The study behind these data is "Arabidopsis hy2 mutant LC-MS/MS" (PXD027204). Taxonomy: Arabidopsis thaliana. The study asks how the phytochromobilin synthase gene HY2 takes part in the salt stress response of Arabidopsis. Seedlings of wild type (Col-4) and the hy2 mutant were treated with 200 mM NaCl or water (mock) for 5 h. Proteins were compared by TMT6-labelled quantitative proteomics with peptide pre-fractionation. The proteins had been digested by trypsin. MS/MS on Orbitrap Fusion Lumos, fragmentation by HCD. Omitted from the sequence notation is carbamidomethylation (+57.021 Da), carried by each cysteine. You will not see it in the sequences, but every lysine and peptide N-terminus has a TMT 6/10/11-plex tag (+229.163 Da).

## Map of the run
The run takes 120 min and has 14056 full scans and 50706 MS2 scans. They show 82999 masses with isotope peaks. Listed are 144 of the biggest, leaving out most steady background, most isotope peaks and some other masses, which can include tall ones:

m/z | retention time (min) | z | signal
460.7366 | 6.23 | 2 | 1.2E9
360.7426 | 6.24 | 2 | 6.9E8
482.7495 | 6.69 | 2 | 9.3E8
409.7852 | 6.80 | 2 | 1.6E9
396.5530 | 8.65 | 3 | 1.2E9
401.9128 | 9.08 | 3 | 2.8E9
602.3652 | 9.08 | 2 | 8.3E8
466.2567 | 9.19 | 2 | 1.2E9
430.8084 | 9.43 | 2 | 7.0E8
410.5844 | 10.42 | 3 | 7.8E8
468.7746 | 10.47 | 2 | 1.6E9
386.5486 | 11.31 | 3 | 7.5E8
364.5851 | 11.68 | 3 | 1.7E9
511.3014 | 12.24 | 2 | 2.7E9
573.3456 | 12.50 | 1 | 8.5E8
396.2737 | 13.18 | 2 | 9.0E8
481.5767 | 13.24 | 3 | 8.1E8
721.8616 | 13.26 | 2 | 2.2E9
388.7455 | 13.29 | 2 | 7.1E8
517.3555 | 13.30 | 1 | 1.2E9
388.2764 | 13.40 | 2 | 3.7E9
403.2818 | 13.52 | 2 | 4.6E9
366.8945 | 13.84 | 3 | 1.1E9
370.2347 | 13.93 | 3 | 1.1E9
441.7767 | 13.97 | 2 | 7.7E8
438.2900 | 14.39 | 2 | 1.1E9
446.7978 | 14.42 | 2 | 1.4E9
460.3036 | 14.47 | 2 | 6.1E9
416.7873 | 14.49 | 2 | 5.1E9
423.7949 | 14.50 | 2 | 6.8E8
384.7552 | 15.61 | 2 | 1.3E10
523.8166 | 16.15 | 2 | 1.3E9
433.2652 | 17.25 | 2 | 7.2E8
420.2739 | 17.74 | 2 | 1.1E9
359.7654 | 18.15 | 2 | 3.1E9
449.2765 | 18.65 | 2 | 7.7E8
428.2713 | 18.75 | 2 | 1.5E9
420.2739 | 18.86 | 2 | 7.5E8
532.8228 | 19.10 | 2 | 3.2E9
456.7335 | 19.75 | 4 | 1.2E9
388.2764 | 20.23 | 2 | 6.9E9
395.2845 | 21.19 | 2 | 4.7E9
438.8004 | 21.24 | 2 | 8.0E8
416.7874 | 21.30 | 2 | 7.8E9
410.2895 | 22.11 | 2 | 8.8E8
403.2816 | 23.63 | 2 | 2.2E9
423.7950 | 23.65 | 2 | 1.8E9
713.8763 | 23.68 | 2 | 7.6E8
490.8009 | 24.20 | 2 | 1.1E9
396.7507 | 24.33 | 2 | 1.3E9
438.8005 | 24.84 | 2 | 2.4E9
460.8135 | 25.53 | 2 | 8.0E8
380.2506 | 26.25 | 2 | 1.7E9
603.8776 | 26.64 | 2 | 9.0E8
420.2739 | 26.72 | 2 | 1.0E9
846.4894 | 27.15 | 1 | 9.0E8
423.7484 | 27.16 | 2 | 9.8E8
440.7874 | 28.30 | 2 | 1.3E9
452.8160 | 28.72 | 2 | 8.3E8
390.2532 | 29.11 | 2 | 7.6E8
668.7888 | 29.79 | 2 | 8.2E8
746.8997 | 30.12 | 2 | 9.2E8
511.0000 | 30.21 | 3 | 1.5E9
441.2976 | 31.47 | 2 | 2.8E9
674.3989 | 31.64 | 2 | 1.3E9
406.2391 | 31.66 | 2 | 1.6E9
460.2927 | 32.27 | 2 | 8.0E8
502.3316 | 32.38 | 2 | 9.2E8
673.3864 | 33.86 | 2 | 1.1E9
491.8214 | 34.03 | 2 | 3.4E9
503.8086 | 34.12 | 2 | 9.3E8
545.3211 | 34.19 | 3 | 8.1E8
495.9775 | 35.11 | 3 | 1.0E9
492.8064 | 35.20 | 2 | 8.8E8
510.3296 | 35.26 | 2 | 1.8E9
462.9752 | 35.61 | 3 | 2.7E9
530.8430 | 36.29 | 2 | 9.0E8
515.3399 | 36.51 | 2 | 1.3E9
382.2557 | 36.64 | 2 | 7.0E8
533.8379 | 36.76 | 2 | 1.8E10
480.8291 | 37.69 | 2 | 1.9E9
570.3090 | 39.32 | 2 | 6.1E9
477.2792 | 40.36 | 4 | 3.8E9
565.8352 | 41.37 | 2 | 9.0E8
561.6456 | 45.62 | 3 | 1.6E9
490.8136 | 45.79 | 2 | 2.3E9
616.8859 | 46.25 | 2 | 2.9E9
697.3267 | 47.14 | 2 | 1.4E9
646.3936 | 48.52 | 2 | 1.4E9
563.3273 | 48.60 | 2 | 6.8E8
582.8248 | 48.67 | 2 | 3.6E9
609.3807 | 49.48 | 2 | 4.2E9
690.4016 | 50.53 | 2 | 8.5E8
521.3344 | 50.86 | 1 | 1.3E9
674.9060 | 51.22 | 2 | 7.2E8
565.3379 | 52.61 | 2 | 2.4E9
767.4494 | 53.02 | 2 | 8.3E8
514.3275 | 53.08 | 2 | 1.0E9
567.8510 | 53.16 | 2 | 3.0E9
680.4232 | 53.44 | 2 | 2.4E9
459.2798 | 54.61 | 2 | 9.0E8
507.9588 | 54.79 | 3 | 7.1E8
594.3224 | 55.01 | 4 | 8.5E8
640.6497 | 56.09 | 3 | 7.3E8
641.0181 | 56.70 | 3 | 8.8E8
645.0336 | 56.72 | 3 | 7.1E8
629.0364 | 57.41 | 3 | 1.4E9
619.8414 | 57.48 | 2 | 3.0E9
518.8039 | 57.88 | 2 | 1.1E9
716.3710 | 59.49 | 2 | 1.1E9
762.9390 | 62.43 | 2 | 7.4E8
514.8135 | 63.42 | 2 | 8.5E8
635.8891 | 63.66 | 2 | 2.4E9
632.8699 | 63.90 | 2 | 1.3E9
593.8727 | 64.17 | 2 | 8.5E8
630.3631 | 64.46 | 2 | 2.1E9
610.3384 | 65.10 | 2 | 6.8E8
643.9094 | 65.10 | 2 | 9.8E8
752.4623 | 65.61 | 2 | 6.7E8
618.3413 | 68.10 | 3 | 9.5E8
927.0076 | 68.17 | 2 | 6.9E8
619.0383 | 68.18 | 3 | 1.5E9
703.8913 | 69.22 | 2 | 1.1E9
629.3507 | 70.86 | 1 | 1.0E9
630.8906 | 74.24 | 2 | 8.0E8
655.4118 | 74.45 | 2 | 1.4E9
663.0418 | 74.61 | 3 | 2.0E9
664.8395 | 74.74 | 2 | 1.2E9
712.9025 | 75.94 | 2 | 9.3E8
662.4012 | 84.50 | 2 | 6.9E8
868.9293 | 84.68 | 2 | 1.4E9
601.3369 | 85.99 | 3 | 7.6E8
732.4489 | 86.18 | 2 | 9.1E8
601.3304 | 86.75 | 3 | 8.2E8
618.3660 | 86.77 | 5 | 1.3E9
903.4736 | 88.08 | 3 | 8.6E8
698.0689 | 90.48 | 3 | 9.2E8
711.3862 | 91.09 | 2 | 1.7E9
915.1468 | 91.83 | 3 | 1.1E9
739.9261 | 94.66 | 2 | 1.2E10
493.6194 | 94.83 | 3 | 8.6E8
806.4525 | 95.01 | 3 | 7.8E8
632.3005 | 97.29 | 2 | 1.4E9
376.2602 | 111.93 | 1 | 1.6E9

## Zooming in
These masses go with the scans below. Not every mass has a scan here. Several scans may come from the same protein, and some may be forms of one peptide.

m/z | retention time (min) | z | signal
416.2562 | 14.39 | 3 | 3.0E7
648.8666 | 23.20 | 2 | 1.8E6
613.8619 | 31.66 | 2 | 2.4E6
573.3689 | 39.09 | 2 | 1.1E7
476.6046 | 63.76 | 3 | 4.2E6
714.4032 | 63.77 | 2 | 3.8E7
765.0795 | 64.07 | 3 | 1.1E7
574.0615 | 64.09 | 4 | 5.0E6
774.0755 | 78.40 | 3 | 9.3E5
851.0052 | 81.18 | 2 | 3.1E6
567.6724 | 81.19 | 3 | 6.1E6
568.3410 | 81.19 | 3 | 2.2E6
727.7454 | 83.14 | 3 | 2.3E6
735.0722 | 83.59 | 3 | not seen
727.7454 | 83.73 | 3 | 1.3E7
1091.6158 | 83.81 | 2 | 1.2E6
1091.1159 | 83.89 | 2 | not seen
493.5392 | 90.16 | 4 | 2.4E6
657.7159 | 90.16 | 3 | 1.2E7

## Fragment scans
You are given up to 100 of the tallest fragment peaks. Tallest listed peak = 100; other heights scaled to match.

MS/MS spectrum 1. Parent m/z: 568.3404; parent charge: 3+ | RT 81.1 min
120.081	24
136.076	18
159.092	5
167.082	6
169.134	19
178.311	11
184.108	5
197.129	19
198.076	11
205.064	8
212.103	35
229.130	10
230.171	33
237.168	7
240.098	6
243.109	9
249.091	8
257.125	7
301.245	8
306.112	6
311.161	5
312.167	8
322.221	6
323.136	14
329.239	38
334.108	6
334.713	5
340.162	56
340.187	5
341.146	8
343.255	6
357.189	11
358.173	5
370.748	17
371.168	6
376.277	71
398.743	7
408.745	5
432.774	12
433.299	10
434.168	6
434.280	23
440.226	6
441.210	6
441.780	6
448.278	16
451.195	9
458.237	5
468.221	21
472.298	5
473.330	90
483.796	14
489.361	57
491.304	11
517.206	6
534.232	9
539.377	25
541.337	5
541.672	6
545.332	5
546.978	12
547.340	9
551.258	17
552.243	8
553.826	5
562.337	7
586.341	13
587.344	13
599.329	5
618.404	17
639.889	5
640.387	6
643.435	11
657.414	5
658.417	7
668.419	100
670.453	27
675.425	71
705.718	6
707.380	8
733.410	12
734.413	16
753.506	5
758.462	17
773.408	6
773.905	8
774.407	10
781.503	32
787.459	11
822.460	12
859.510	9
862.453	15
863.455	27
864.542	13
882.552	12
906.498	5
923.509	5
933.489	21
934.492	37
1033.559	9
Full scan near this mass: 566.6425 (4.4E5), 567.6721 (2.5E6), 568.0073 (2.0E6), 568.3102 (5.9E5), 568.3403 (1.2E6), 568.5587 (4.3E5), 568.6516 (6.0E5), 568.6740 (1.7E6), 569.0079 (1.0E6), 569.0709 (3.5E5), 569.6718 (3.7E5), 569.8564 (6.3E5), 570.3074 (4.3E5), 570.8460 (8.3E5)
Best hit: IENFEAVPVPK isolated at M+2
Match confidence: 99%
Not ruled out: n/a
Marked peaks: imm. F at 120.08 | whole tag at 230.17 | y2++ at 237.17 | b1+ at 343.26 | y1+ at 376.28 | b2+ at 472.30 | y2+ at 473.33 | b3+ at 586.34 | b3+ isotope at 587.34 | b4+ at 733.41 | b4+ isotope at 734.41 | b5+ at 862.45 | b5+ isotope at 863.46 | b6+ at 933.49 | b6+ isotope at 934.49

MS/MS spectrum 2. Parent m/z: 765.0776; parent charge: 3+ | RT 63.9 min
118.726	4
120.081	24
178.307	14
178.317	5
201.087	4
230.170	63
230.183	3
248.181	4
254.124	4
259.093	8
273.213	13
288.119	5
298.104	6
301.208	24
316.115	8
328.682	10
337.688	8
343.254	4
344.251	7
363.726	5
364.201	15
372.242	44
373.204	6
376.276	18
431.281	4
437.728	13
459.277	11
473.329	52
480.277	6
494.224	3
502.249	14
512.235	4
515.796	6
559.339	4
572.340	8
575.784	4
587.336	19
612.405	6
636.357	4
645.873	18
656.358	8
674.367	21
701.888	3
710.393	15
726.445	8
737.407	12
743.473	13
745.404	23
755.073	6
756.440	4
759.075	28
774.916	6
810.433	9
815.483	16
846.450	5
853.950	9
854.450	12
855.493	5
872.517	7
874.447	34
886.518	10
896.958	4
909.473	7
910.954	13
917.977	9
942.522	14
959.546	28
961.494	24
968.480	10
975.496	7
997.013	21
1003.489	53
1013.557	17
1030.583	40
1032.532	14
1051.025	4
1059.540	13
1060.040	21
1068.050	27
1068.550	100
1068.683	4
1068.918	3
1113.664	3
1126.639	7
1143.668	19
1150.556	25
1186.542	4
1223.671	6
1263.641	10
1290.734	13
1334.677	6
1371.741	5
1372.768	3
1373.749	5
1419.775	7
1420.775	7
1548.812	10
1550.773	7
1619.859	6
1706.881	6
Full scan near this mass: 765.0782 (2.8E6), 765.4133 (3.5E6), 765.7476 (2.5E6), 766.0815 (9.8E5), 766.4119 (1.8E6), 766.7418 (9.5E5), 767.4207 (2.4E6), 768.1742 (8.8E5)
Best hit: AASQSAEEFLASENRPK
Match confidence: 99%
Not ruled out: n/a
Marked peaks: imm. F at 120.08 | int AE at 201.09 | whole tag at 230.17 | int EE at 259.09 | a1+ at 273.21 | int SAE at 288.12 | b1+ at 301.21 | a2+ at 344.25 | y4-NH3++ at 363.73 | b2+ at 372.24 | y1+ at 376.28 | a3+ at 431.28 | b3+ at 459.28 | y2+ at 473.33 | y6++ at 480.28 | y7++ at 515.80 | a4+ at 559.34 | y8++ at 572.34 | b4+ at 587.34 | y3-NH3+ at 612.41 | y9++ at 645.87 | b5-H2O+ at 656.36 | b5+ at 674.37 | y10++ at 710.39 | y4-NH3+ at 726.45 | y4+ at 743.47 | b6+ at 745.40 | parent-H2O+++ at 759.08 | y11++ at 774.92 | y12++ at 810.43 | a7+ at 846.45 | y13++ at 853.95 | y13++ isotope at 854.45 | y5-NH3+ at 855.49 | y5+ at 872.52 | b7+ at 874.45 | y14-NH3++ at 909.47 | b15++ at 910.95 | y14++ at 917.98 | y6-NH3+ at 942.52 | y6+ at 959.55 | y15++ at 961.49 | a8+ at 975.50 | y16++ at 997.01 | b8+ at 1003.49 | y7-NH3+ at 1013.56 | y7+ at 1030.58 | y8-NH3+ at 1126.64 | y8+ at 1143.67 | b9+ at 1150.56 | b10+ at 1263.64 | y9+ at 1290.73 | b11+ at 1334.68 | y10+ at 1419.78 | y10+ isotope at 1420.78 | y11+ at 1548.81 | y12+ at 1619.86 | y13+ at 1706.88

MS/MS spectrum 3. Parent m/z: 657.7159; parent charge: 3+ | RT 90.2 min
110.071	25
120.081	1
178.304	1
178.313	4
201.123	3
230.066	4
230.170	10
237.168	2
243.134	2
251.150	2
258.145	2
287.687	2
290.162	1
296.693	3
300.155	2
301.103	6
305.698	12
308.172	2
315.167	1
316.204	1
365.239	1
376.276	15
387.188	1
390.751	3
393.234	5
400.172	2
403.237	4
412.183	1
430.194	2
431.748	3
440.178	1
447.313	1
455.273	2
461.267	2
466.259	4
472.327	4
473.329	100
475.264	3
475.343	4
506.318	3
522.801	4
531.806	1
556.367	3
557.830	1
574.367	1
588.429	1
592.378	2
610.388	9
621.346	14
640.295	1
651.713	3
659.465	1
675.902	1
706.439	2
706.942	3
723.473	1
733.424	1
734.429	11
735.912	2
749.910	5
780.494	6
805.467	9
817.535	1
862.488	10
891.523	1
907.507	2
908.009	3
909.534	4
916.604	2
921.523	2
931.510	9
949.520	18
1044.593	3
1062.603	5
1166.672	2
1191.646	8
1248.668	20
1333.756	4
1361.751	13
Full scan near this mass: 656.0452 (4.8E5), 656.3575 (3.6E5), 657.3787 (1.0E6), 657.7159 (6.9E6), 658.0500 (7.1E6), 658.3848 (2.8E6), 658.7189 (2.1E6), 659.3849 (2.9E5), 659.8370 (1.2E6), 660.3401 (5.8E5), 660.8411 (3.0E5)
Best hit: YIDLAGSLEGLHPK
Match confidence: 99%
Not ruled out: n/a
Marked peaks: imm. H at 110.07 | int SL at 201.12 | whole tag at 230.17 | y2++ at 237.17 | int LE at 243.13 | int LH at 251.15 | int GSL at 258.15 | int DLA at 300.16 | y3++ at 305.70 | int GLH at 308.17 | a1+ at 365.24 | y1+ at 376.28 | int GSLE at 387.19 | y5++ at 390.75 | b1+ at 393.23 | y6++ at 455.27 | y2+ at 473.33 | b2+ at 506.32 | y3-H2O+ at 592.38 | y3+ at 610.39 | b3+ at 621.35 | parent-H2O+++ at 651.71 | y11++ at 675.90 | y4-NH3+ at 706.44 | y4+ at 723.47 | b4+ at 734.43 | b12++ at 749.91 | y5+ at 780.49 | b5+ at 805.47 | b6+ at 862.49 | y6-H2O+ at 891.52 | y6+ at 909.53 | a7+ at 921.52 | b7-H2O+ at 931.51 | b7+ at 949.52 | b8-H2O+ at 1044.59 | b8+ at 1062.60 | y9+ at 1166.67 | b9+ at 1191.65 | b10+ at 1248.67 | a11+ at 1333.76 | b11+ at 1361.75

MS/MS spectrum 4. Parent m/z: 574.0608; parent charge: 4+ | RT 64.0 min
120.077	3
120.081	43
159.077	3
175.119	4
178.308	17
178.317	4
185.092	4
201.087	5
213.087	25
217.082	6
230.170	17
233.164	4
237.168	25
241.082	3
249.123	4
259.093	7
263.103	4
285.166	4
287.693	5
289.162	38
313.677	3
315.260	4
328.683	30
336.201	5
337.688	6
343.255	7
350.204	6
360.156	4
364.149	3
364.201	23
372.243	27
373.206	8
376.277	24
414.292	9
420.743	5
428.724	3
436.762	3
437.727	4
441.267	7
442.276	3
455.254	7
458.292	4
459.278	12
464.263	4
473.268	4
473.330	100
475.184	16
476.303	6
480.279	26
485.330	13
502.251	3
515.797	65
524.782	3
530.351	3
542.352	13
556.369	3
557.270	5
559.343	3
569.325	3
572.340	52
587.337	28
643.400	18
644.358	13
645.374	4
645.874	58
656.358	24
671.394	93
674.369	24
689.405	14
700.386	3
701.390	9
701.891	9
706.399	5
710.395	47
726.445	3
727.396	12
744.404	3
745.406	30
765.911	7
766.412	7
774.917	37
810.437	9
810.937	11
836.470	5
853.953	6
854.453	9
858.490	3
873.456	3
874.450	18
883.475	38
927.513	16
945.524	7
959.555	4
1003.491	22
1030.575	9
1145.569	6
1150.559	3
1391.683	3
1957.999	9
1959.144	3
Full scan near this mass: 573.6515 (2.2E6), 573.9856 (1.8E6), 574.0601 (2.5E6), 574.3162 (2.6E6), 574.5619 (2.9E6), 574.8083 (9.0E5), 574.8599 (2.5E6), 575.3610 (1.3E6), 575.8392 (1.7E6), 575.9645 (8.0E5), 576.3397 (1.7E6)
Same neutral mass as scan 2, at another charge and at about the same time. Shared peaks include scan 2's y6++, y7++, y8++, y9++, y10++, y11++, y12++ and y13++.
Best hit: AASQSAEEFLASENRPK
Match confidence: 99%
Not ruled out: n/a
Marked peaks: imm. F at 120.08 | int AS at 159.08 | int AE at 201.09 | int SE at 217.08 | whole tag at 230.17 | y2++ at 237.17 | int EE-H2O at 241.08 | int EE at 259.09 | b2+ at 372.24 | y1+ at 376.28 | y5++ at 436.76 | b3-H2O+ at 441.27 | b3+ at 459.28 | y2+ at 473.33 | y6++ at 480.28 | y7++ at 515.80 | a4+ at 559.34 | b4-H2O+ at 569.33 | y8++ at 572.34 | b4+ at 587.34 | y9++ at 645.87 | b5-H2O+ at 656.36 | b5+ at 674.37 | y10-H2O++ at 701.39 | y10-H2O++ isotope at 701.89 | y10++ at 710.40 | y4-NH3+ at 726.45 | b6-H2O+ at 727.40 | b6+ at 745.41 | y11-H2O++ at 765.91 | y11-H2O++ isotope at 766.41 | y11++ at 774.92 | y12++ at 810.44 | y12++ isotope at 810.94 | y13++ at 853.95 | y13++ isotope at 854.45 | b7+ at 874.45 | y6+ at 959.56 | b8+ at 1003.49 | b9+ at 1150.56
Probably co-isolated: LAAGEPDFDTPK (3+), giving b2+ at 414.29 | b3+ at 485.33 | b4+ at 542.35 | b5+ at 671.39 | y4+ at 689.41 | y5+ at 836.47 | b7+ at 883.48 | b9+ at 1145.57

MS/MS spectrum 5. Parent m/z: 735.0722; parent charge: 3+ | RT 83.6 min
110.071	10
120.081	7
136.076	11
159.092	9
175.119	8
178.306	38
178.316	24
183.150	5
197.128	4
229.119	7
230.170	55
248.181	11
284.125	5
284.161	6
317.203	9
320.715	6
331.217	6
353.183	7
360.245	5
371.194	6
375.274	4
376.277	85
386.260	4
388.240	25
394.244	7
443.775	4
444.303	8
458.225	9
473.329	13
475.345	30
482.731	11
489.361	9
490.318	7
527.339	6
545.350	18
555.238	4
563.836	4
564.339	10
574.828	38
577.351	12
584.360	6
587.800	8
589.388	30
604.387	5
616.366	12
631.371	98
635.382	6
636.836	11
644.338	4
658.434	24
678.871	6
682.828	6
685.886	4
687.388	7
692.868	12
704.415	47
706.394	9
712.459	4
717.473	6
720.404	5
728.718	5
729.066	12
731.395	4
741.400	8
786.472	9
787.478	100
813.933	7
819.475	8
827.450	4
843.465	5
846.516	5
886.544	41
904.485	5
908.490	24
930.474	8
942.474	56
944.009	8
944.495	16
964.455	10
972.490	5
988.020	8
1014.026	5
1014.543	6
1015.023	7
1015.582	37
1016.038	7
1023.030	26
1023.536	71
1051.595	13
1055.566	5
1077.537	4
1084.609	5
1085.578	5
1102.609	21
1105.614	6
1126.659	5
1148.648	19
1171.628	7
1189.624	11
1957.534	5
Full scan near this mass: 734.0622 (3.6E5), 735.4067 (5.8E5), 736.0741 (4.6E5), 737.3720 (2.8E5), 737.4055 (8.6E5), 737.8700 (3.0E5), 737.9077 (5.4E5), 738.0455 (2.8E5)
Best hit: no reliable match

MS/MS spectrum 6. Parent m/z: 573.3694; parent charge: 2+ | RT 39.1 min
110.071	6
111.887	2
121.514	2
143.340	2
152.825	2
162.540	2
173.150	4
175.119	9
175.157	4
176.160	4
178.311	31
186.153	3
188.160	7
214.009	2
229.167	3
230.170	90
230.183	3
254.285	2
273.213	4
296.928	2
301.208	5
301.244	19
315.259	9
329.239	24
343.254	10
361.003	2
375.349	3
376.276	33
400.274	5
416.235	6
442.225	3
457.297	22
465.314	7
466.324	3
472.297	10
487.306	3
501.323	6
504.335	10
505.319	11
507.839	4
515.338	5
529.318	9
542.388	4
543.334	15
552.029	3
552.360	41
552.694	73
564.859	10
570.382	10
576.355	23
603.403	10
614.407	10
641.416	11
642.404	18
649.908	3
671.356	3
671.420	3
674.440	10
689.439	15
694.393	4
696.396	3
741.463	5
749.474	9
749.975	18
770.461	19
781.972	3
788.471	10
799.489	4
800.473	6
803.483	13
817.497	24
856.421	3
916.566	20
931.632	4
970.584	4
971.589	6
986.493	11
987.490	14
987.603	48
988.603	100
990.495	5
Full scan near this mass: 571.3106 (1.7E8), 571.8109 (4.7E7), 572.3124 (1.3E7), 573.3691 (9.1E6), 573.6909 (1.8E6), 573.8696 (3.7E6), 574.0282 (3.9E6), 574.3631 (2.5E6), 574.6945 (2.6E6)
Best hit: no confident match

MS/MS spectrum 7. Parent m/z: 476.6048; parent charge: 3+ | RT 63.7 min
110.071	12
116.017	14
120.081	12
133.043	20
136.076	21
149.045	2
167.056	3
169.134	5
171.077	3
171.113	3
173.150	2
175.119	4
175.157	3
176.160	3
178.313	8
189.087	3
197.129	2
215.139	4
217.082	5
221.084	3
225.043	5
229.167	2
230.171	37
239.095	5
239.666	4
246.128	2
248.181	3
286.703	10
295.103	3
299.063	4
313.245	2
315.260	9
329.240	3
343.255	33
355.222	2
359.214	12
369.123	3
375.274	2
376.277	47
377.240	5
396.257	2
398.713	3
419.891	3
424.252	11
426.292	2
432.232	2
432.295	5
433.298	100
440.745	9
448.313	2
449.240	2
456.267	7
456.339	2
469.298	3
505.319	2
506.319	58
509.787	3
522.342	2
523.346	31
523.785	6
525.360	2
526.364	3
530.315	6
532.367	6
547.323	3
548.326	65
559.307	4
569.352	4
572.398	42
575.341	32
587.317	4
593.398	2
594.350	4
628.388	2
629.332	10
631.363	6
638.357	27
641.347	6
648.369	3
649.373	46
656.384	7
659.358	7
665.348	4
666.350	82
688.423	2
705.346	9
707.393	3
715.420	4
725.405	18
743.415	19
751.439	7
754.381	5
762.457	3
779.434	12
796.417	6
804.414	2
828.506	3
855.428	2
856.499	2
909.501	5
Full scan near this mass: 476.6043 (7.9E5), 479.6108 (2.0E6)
Best hit: LYCITDGK
Match confidence: 99%
Not ruled out: n/a
Marked peaks: imm. C(cam) at 133.04 | imm. Y at 136.08 | int TD-CO at 189.09 | int IT-H2O at 197.13 | int IT at 215.14 | int TD at 217.08 | whole tag at 230.17 | a1+ at 315.26 | b1+ at 343.26 | y1+ at 376.28 | y2+ at 433.30 | b2+ at 506.32 | y3-H2O+ at 530.32 | y3+ at 548.33 | y4-H2O+ at 631.36 | a3+ at 638.36 | y4+ at 649.37 | b3+ at 666.35 | a4+ at 751.44 | y5+ at 762.46 | b4+ at 779.43
Probably co-isolated: LSGGDHIHAGTVVGK (4+), giving y3+ at 532.37 | b5+ at 659.36 | b6+ at 796.42 | b7+ at 909.50

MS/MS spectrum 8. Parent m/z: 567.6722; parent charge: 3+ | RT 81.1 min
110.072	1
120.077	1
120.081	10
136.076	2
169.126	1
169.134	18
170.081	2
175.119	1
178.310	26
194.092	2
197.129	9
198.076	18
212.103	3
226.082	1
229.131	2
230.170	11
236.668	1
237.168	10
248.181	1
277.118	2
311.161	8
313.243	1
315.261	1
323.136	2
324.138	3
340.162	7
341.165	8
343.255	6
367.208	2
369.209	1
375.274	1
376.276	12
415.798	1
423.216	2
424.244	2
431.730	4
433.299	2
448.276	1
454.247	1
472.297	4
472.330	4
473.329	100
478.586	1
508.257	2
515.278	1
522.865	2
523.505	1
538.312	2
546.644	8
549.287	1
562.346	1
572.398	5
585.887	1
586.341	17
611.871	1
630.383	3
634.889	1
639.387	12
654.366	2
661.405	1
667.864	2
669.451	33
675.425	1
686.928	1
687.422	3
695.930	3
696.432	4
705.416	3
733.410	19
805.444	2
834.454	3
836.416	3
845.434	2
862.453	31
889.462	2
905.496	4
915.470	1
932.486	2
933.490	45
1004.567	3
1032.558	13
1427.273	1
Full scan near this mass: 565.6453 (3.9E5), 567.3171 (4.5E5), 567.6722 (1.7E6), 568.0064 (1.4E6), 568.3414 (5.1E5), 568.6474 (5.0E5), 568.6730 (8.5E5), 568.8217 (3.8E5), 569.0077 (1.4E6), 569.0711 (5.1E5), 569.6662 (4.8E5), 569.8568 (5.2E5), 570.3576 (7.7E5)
Best hit: IENFEAVPVPK
Match confidence: 99%
Not ruled out: n/a
Marked peaks: imm. F at 120.08 | int VP-CO at 169.13 | int VP at 197.13 | whole tag at 230.17 | y2++ at 237.17 | int FE at 277.12 | a1+ at 315.26 | b1+ at 343.26 | y1+ at 376.28 | b2+ at 472.30 | y2+ at 473.33 | y3+ at 572.40 | b3+ at 586.34 | y4+ at 669.45 | a4+ at 705.42 | b4+ at 733.41 | a5+ at 834.45 | b5-NH3+ at 845.43 | b5+ at 862.45 | a6+ at 905.50 | b6-H2O+ at 915.47 | b6+ at 933.49 | a7+ at 1004.57 | b7+ at 1032.56

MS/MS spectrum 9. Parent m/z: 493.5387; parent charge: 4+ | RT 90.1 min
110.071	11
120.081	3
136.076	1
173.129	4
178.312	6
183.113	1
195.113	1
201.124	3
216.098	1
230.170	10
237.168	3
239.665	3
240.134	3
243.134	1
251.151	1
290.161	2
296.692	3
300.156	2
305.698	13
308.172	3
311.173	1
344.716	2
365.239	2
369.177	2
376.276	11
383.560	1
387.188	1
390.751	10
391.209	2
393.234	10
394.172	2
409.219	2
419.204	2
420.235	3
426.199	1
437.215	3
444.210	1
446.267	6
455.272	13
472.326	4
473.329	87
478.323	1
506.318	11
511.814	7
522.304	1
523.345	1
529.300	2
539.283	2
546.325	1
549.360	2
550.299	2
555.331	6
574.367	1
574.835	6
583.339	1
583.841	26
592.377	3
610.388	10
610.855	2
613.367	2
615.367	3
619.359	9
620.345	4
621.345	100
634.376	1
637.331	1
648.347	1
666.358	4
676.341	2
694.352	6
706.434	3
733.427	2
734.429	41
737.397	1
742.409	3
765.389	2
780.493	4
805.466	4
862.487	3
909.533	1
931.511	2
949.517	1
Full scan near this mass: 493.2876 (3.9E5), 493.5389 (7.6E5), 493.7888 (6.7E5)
The same neutral mass as scan 3, in a different charge state and at about the same time. The peaks in common include that scan's y2+, y2++, y3+, y3++, y5+, y5++, y6+ and y6++.
Best hit: YIDLAGSLEGLHPK
Match confidence: 99%
Not ruled out: n/a
Marked peaks: imm. H at 110.07 | imm. Y at 136.08 | int SL-CO at 173.13 | int SL-H2O at 183.11 | int SL at 201.12 | int AGS at 216.10 | whole tag at 230.17 | y2++ at 237.17 | int LE at 243.13 | int LH at 251.15 | int DLA at 300.16 | y3++ at 305.70 | int GLH at 308.17 | a1+ at 365.24 | y1+ at 376.28 | int GSLE at 387.19 | y5++ at 390.75 | b1+ at 393.23 | int EGLH at 437.22 | y6-H2O++ at 446.27 | y6++ at 455.27 | y2+ at 473.33 | a2+ at 478.32 | b2+ at 506.32 | y7++ at 511.81 | y8-H2O++ at 546.33 | y8++ at 555.33 | y9-H2O++ at 574.84 | y9++ at 583.84 | y3-H2O+ at 592.38 | y3+ at 610.39 | y10++ at 619.36 | b3+ at 621.35 | a4+ at 706.43 | b4+ at 734.43 | y5+ at 780.49 | b5+ at 805.47 | b6+ at 862.49 | y6+ at 909.53 | b7-H2O+ at 931.51 | b7+ at 949.52

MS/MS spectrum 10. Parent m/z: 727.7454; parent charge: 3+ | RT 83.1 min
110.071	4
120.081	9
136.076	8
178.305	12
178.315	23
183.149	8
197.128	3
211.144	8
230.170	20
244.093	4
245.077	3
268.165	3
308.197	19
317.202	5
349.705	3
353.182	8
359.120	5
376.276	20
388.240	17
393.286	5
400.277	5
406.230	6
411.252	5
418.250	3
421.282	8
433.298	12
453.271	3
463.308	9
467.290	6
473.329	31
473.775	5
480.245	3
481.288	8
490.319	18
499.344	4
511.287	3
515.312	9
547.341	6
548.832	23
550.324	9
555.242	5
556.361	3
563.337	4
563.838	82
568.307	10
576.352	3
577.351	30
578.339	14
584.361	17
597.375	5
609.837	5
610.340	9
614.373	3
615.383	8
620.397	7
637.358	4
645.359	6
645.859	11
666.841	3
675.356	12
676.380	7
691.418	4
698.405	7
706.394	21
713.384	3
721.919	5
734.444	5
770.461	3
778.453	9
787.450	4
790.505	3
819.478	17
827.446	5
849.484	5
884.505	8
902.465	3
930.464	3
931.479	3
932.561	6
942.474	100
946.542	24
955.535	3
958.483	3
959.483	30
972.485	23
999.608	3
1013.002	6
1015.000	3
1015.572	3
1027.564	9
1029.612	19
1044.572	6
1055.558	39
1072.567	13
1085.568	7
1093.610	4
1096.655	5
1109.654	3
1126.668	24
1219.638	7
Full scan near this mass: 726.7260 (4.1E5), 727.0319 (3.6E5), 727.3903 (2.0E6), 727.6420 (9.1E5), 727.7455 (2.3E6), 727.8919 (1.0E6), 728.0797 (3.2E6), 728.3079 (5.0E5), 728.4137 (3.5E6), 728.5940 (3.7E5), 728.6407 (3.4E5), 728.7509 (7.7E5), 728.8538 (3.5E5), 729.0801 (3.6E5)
Best hit: SAPVNEDIPPLLESGGK
Match confidence: 99%
Not ruled out: n/a
Marked peaks: int IP-CO at 183.15 | int PV at 197.13 | int IP at 211.14 | whole tag at 230.17 | int NE at 244.09 | int ED at 245.08 | int APV at 268.17 | int IPP at 308.20 | b1+ at 317.20 | int NED at 359.12 | y1+ at 376.28 | b2+ at 388.24 | int IPPL at 421.28 | y2+ at 433.30 | int PLLE at 453.27 | y3+ at 490.32 | y8++ at 515.31 | int PPLLE at 550.32 | int PVNED at 555.24 | y9++ at 563.84 | y4+ at 577.35 | b4+ at 584.36 | int PPLLES at 637.36 | b5+ at 698.41 | y5+ at 706.39 | y6+ at 819.48 | b6+ at 827.45 | y7+ at 932.56 | b7+ at 942.47 | a8+ at 1027.56 | y8+ at 1029.61 | b8+ at 1055.56 | y9+ at 1126.67

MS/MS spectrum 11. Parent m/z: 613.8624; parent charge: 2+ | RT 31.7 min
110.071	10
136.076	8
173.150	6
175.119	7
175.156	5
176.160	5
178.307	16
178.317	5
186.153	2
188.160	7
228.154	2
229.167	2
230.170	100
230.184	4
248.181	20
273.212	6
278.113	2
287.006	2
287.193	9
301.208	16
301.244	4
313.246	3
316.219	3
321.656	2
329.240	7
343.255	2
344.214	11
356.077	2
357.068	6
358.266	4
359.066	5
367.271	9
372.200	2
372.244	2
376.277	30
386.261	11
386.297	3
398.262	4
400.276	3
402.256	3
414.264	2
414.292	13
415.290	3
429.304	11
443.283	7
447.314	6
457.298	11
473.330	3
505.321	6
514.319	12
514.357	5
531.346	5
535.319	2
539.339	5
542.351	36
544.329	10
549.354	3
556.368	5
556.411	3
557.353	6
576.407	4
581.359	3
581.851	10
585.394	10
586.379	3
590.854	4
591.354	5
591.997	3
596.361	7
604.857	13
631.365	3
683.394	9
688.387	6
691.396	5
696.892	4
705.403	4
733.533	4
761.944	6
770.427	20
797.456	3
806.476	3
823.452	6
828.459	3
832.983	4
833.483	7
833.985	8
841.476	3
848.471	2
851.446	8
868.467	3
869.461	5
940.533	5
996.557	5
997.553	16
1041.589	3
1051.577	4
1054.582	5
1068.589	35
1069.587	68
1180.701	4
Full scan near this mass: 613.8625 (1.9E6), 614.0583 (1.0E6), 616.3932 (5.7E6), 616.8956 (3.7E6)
Best hit: GGLSSGYK
Match confidence: 50%
Not ruled out: GGISSGYK, 50%
Marked peaks (first sequence): imm. Y at 136.08 | whole tag at 230.17 | b1+ at 287.19 | a2+ at 316.22 | b2+ at 344.21 | y1-H2O+ at 358.27 | y1+ at 376.28 | a3+ at 429.30 | b3+ at 457.30 | y2+ at 539.34 | b4+ at 544.33 | y3+ at 596.36 | parent-H2O++ at 604.86 | b5+ at 631.37 | y4+ at 683.39 | b6+ at 688.39 | y5+ at 770.43 | a7+ at 823.45 | b7+ at 851.45 | y7+ at 940.53

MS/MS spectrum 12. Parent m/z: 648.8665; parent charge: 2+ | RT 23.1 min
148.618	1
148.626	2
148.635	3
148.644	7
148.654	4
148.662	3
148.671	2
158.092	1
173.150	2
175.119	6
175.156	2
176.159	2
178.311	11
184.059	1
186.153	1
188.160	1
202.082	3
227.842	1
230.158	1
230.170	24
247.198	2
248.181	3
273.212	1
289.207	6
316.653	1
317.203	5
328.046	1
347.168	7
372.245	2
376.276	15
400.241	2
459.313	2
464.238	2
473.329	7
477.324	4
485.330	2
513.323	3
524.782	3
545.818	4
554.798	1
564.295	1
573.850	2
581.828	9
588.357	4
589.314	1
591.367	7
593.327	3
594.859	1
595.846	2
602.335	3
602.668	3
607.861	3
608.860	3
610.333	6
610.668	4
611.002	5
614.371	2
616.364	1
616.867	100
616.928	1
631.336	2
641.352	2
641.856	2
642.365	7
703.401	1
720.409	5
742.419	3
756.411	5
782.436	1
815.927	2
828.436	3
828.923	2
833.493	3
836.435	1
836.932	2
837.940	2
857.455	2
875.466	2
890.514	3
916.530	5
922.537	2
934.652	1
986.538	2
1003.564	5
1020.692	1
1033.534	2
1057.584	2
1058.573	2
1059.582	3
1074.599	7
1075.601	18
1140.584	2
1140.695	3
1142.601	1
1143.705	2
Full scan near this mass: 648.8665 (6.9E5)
Best hit: SM[+15.9949]LENTK
Match confidence: 90%
Not ruled out: n/a
Marked peaks: whole tag at 230.17 | a1+ at 289.21 | b1+ at 317.20 | y1+ at 376.28 | b2-CH4SO+ at 400.24 | y2-H2O+ at 459.31 | b2+ at 464.24 | y2+ at 477.32 | b3-CH4SO+ at 513.32 | y3+ at 591.37 | parent-CH4SO++ at 616.87 | b4-CH4SO+ at 642.37 | y4+ at 720.41 | b5-CH4SO+ at 756.41 | y5+ at 833.49 | b6-CH4SO+ at 857.46 | y6-CH4SO+ at 916.53

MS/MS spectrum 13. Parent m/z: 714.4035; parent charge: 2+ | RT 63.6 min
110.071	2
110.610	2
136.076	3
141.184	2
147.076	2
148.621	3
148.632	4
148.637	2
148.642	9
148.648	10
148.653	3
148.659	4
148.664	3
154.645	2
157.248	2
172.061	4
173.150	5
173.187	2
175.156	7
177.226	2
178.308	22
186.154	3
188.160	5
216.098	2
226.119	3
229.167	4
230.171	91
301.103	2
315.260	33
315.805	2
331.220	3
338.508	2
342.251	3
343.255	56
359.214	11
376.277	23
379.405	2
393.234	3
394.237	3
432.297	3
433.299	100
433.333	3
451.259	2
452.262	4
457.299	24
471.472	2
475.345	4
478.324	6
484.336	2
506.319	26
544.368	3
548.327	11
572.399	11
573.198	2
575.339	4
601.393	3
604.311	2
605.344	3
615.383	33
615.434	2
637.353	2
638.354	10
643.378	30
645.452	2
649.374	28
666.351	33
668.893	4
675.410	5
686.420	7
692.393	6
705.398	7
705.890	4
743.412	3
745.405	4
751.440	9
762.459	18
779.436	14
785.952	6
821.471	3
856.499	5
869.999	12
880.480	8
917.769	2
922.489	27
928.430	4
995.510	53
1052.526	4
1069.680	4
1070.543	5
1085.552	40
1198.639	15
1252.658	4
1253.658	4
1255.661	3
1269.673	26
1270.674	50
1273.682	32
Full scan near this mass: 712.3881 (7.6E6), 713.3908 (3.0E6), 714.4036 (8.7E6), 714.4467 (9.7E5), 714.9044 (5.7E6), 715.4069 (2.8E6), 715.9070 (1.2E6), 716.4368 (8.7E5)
The same neutral mass as scan 7, in a different charge state and at about the same time. The peaks in common include that scan's b2+, b3+, b4+, y1+, y2+, y3+, y4+ and y5+.
Best hit: LYCITDGK
Match confidence: 99%
Not ruled out: n/a
Marked peaks: imm. Y at 136.08 | whole tag at 230.17 | a1+ at 315.26 | b1+ at 343.26 | y1+ at 376.28 | y2+ at 433.30 | a2+ at 478.32 | b2+ at 506.32 | y3+ at 548.33 | a3+ at 638.35 | y4+ at 649.37 | b3+ at 666.35 | parent-H2O++ at 705.40 | parent-NH3++ at 705.89 | a4+ at 751.44 | y5+ at 762.46 | b4+ at 779.44 | b5+ at 880.48 | y6+ at 922.49 | b6+ at 995.51 | b7+ at 1052.53 | y7+ at 1085.55

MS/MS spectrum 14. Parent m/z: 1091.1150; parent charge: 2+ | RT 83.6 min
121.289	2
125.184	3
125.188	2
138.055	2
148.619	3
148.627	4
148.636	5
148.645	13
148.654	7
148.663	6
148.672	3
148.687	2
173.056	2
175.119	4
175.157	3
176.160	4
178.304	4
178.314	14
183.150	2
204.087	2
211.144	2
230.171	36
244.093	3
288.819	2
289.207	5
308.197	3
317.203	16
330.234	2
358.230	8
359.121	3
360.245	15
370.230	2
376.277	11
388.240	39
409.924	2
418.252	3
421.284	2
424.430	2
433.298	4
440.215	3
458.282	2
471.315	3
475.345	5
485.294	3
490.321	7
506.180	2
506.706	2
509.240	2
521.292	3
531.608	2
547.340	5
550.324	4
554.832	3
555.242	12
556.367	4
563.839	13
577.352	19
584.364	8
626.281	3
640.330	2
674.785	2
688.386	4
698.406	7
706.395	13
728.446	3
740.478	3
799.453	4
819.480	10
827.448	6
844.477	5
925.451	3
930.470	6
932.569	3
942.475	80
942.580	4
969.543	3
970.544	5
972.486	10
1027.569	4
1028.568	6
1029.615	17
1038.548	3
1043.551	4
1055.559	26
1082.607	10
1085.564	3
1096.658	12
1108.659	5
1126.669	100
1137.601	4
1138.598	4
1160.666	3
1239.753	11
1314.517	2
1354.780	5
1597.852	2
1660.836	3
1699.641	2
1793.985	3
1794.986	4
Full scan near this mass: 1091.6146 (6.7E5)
Same neutral mass as scan 10, in a different charge state and at about the same time. The peaks in common include that scan's y3+, y4+, y5+, y6+, y7+, y8+, y9+ and y9++.
Best hit: SAPVNEDIPPLLESGGK
Match confidence: 99%
Not ruled out: n/a
Marked peaks: int IP-CO at 183.15 | int IP at 211.14 | whole tag at 230.17 | int NE at 244.09 | a1+ at 289.21 | int IPP at 308.20 | b1+ at 317.20 | int NED at 359.12 | a2+ at 360.25 | b2-H2O+ at 370.23 | y1+ at 376.28 | b2+ at 388.24 | int IPPL at 421.28 | y2+ at 433.30 | int PVNE at 440.22 | b3+ at 485.29 | y3+ at 490.32 | int PPLLE at 550.32 | y9-H2O++ at 554.83 | int PVNED at 555.24 | a4+ at 556.37 | y9++ at 563.84 | y4+ at 577.35 | b4+ at 584.36 | y5-H2O+ at 688.39 | b5+ at 698.41 | y5+ at 706.40 | a6+ at 799.45 | y6+ at 819.48 | b6+ at 827.45 | b7-NH3+ at 925.45 | y7+ at 932.57 | b7+ at 942.48 | a8+ at 1027.57 | y8+ at 1029.62 | b8+ at 1055.56 | parent-NH3++ at 1082.61 | y9-H2O+ at 1108.66 | y9+ at 1126.67 | y10+ at 1239.75 | y11+ at 1354.78 | y15+ at 1793.99 | y15+ isotope at 1794.99

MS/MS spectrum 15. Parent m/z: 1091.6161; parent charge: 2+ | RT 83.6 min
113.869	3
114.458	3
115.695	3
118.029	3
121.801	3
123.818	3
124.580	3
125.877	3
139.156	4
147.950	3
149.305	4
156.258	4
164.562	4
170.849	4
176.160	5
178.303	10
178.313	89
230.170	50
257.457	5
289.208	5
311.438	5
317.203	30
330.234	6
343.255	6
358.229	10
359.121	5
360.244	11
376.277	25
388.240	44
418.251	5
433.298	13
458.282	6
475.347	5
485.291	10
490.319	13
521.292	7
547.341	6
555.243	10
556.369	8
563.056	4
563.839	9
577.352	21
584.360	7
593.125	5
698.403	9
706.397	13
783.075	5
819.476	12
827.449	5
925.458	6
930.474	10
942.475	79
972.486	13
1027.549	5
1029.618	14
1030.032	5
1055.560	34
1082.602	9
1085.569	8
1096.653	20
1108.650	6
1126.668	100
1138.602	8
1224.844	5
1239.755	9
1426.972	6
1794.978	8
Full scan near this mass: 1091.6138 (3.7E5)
Best hit: SAPVNEDIPPLLESGGK isolated at M+1
Match confidence: 99%
Not ruled out: n/a
Marked peaks: whole tag at 230.17 | a1+ at 289.21 | b1+ at 317.20 | int NED at 359.12 | a2+ at 360.24 | y1+ at 376.28 | b2+ at 388.24 | y2+ at 433.30 | b3+ at 485.29 | y3+ at 490.32 | int PVNED at 555.24 | a4+ at 556.37 | y9++ at 563.84 | y4+ at 577.35 | b4+ at 584.36 | b5+ at 698.40 | y5+ at 706.40 | y6+ at 819.48 | b6+ at 827.45 | b7+ at 942.48 | y8+ at 1029.62 | b8+ at 1055.56 | parent-NH3++ at 1082.60 | y9-H2O+ at 1108.65 | y9+ at 1126.67 | y10+ at 1239.76

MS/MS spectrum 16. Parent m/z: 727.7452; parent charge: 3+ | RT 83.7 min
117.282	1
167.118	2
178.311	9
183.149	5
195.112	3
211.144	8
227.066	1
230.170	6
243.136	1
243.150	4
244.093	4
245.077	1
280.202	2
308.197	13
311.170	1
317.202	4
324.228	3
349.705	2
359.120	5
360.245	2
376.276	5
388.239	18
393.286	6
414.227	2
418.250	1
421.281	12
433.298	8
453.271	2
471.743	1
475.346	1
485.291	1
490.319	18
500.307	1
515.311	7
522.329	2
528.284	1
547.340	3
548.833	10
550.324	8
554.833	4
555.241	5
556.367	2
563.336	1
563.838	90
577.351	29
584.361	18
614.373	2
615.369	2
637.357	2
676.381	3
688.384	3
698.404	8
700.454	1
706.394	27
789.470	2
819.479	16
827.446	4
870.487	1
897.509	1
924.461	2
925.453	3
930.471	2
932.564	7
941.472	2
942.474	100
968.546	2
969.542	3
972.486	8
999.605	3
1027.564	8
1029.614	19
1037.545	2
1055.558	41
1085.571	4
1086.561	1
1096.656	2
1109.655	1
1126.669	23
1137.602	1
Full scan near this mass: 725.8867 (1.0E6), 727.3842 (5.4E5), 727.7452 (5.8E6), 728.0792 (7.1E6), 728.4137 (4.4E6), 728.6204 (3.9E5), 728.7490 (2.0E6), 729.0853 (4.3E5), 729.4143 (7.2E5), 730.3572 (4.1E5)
The same precursor as scan 10. Shared peaks include that scan's y4+, y5+, y6+, y7+, y8+, y8++, y9+ and y9++.
Best hit: SAPVNEDIPPLLESGGK
Match confidence: 99%
Not ruled out: n/a
Marked peaks: int PP-CO at 167.12 | int IP-CO at 183.15 | int PP at 195.11 | int IP at 211.14 | int ED-H2O at 227.07 | whole tag at 230.17 | int LE at 243.14 | int NE at 244.09 | int ED at 245.08 | int IPP at 308.20 | int PVN at 311.17 | b1+ at 317.20 | int PLL at 324.23 | int NED at 359.12 | a2+ at 360.25 | y1+ at 376.28 | b2+ at 388.24 | int IPPL at 421.28 | y2+ at 433.30 | int PLLE at 453.27 | b3+ at 485.29 | y3+ at 490.32 | y8++ at 515.31 | int PPLLE at 550.32 | y9-H2O++ at 554.83 | int PVNED at 555.24 | a4+ at 556.37 | y9++ at 563.84 | y4+ at 577.35 | b4+ at 584.36 | int PPLLES at 637.36 | y5-H2O+ at 688.38 | b5+ at 698.40 | y5+ at 706.39 | y6+ at 819.48 | b6+ at 827.45 | b7-H2O+ at 924.46 | b7-NH3+ at 925.45 | y7+ at 932.56 | b7+ at 942.47 | a8+ at 1027.56 | y8+ at 1029.61 | b8-H2O+ at 1037.55 | b8+ at 1055.56 | y9+ at 1126.67

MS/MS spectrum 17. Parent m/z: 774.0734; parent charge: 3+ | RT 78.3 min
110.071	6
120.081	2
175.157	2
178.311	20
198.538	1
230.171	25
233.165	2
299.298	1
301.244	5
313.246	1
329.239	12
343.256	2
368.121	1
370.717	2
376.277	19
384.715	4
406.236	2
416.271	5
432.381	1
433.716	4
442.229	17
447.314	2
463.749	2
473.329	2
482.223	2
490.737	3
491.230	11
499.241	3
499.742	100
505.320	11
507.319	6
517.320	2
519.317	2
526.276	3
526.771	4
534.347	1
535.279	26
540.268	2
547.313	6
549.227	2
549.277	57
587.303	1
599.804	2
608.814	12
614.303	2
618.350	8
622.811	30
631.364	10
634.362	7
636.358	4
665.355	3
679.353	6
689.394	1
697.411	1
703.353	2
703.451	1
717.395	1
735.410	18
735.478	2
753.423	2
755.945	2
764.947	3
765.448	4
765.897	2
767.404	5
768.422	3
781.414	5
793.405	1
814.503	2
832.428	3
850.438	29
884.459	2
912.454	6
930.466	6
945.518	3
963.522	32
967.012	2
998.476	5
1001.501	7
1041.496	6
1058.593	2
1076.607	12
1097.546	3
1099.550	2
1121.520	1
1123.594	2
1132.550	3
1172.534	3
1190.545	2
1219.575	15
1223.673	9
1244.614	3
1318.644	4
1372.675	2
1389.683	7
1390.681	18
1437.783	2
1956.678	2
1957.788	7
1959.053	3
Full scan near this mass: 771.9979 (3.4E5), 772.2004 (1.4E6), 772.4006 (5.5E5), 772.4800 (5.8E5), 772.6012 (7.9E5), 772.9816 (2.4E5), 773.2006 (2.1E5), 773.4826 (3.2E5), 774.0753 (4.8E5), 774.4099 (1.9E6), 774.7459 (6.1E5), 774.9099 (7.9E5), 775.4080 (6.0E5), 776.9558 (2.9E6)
Best hit: SSLNHDDVFILDTEEK
Match confidence: 99%
Not ruled out: n/a
Marked peaks: imm. H at 110.07 | imm. F at 120.08 | whole tag at 230.17 | int HDD at 368.12 | y1+ at 376.28 | b5++ at 384.72 | b6-NH3++ at 433.72 | b6++ at 442.23 | b7-H2O++ at 490.74 | b7-NH3++ at 491.23 | b7++ at 499.74 | y2+ at 505.32 | b3+ at 517.32 | b8-H2O++ at 540.27 | b8++ at 549.28 | b9-NH3++ at 614.30 | b9++ at 622.81 | b4+ at 631.36 | y3+ at 634.36 | b10++ at 679.35 | y4-H2O+ at 717.40 | y4+ at 735.41 | b5+ at 768.42 | b12++ at 793.41 | y5-H2O+ at 832.43 | y5+ at 850.44 | y6-H2O+ at 945.52 | y6+ at 963.52 | b7+ at 998.48 | y7-H2O+ at 1058.59 | y7+ at 1076.61 | b8+ at 1097.55 | y8+ at 1223.67 | b9+ at 1244.61 | y10+ at 1437.78
Probably co-isolated: VSMAYMEMK (2+), giving b2+ at 416.27 | y2+ at 507.32 | b3+ at 547.31 | b4+ at 618.35 | y3+ at 636.36 | y4+ at 767.40 | b5+ at 781.41 | b6+ at 912.45 | y5+ at 930.47 | y6+ at 1001.50 | b7+ at 1041.50 | y7+ at 1132.55 | b8+ at 1172.53 | y8+ at 1219.58

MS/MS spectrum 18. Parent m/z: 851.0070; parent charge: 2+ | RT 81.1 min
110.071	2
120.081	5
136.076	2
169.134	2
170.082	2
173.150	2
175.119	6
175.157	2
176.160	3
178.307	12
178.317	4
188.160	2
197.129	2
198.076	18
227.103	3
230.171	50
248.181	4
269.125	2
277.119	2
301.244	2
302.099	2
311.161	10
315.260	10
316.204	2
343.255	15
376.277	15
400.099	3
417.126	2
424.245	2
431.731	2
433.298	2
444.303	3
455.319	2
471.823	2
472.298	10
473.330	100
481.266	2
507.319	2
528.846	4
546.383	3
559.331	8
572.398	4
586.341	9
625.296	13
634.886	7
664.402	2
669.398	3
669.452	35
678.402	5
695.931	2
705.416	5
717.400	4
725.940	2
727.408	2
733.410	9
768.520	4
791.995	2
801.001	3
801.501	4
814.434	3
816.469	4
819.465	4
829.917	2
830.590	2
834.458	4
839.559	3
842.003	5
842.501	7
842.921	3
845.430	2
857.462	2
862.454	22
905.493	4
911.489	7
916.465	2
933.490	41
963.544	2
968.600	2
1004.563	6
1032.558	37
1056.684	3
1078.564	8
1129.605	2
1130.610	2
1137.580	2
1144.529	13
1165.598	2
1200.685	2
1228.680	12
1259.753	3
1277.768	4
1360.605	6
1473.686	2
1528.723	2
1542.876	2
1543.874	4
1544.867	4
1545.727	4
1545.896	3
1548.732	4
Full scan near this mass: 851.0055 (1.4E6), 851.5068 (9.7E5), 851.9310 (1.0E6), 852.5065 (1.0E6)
Same neutral mass as scan 8, at another charge and at about the same time. Shared peaks include that scan's b4+, b5+, b6+, b7+, y1+, y2+, y3+ and y4+.
Best hit: IENFEAVPVPK
Match confidence: 99%
Not ruled out: n/a
Marked peaks: imm. F at 120.08 | int VP-CO at 169.13 | int VP at 197.13 | whole tag at 230.17 | int FE at 277.12 | a1+ at 315.26 | b1+ at 343.26 | y1+ at 376.28 | a2+ at 444.30 | y2-H2O+ at 455.32 | b2+ at 472.30 | y2+ at 473.33 | y3+ at 572.40 | b3+ at 586.34 | y4+ at 669.45 | a4+ at 705.42 | b4+ at 733.41 | y5+ at 768.52 | a5+ at 834.46 | y6+ at 839.56 | parent-H2O++ at 842.00 | parent-H2O++ isotope at 842.50 | b5-NH3+ at 845.43 | b5+ at 862.45 | a6+ at 905.49 | b6-NH3+ at 916.47 | b6+ at 933.49 | y7+ at 968.60 | a7+ at 1004.56 | b7+ at 1032.56 | b8+ at 1129.61 | b8+ isotope at 1130.61 | a9+ at 1200.69 | b9+ at 1228.68
Probably co-isolated: LTDGTVFDSSFER (2+), giving y1+ at 175.12 | b3+ at 559.33 | y5+ at 625.30 | b5+ at 717.40 | b6+ at 816.47 | b7+ at 963.54 | b8+ at 1078.56 | y10+ at 1144.53 | b9+ at 1165.60 | y12+ at 1360.61

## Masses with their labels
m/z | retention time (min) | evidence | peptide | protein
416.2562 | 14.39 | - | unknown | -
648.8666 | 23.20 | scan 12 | SM[+15.9949]LENTK | VLN2
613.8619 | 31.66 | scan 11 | GGLSSGYK (I or L uncertain) | VLN2 (or a close relative)
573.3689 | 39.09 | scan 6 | unknown | -
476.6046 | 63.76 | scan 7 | LYCITDGK | VLN2
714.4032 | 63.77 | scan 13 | LYCITDGK | VLN2
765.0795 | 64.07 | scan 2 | AASQSAEEFLASENRPK | VLN2
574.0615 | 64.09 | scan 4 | AASQSAEEFLASENRPK | VLN2
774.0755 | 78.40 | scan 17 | SSLNHDDVFILDTEEK | VLN2
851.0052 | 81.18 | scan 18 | IENFEAVPVPK | VLN2
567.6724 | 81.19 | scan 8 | IENFEAVPVPK | VLN2
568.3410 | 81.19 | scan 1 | IENFEAVPVPK isolated at M+2 | VLN2
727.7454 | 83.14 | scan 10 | SAPVNEDIPPLLESGGK | VLN2
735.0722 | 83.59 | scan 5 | unknown | -
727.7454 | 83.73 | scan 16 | SAPVNEDIPPLLESGGK | VLN2
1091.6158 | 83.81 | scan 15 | SAPVNEDIPPLLESGGK isolated at M+1 | VLN2
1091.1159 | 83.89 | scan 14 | SAPVNEDIPPLLESGGK | VLN2
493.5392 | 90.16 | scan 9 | YIDLAGSLEGLHPK | VLN2
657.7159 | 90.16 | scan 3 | YIDLAGSLEGLHPK | VLN2

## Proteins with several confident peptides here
- Scans 1, 2, 3, 4, 7, 8, 9, 10, 11, 12, 13, 14, 15, 16, 17 and 18: 8 peptides of Villin-2 (VLN2, O81644). These scans cover residues 24-34, 158-173, 254-261, 272-278, 303-319, 375-391, 493-500 and 683-696 of its 976 residues. 1 of the peptides could also come from a close relative.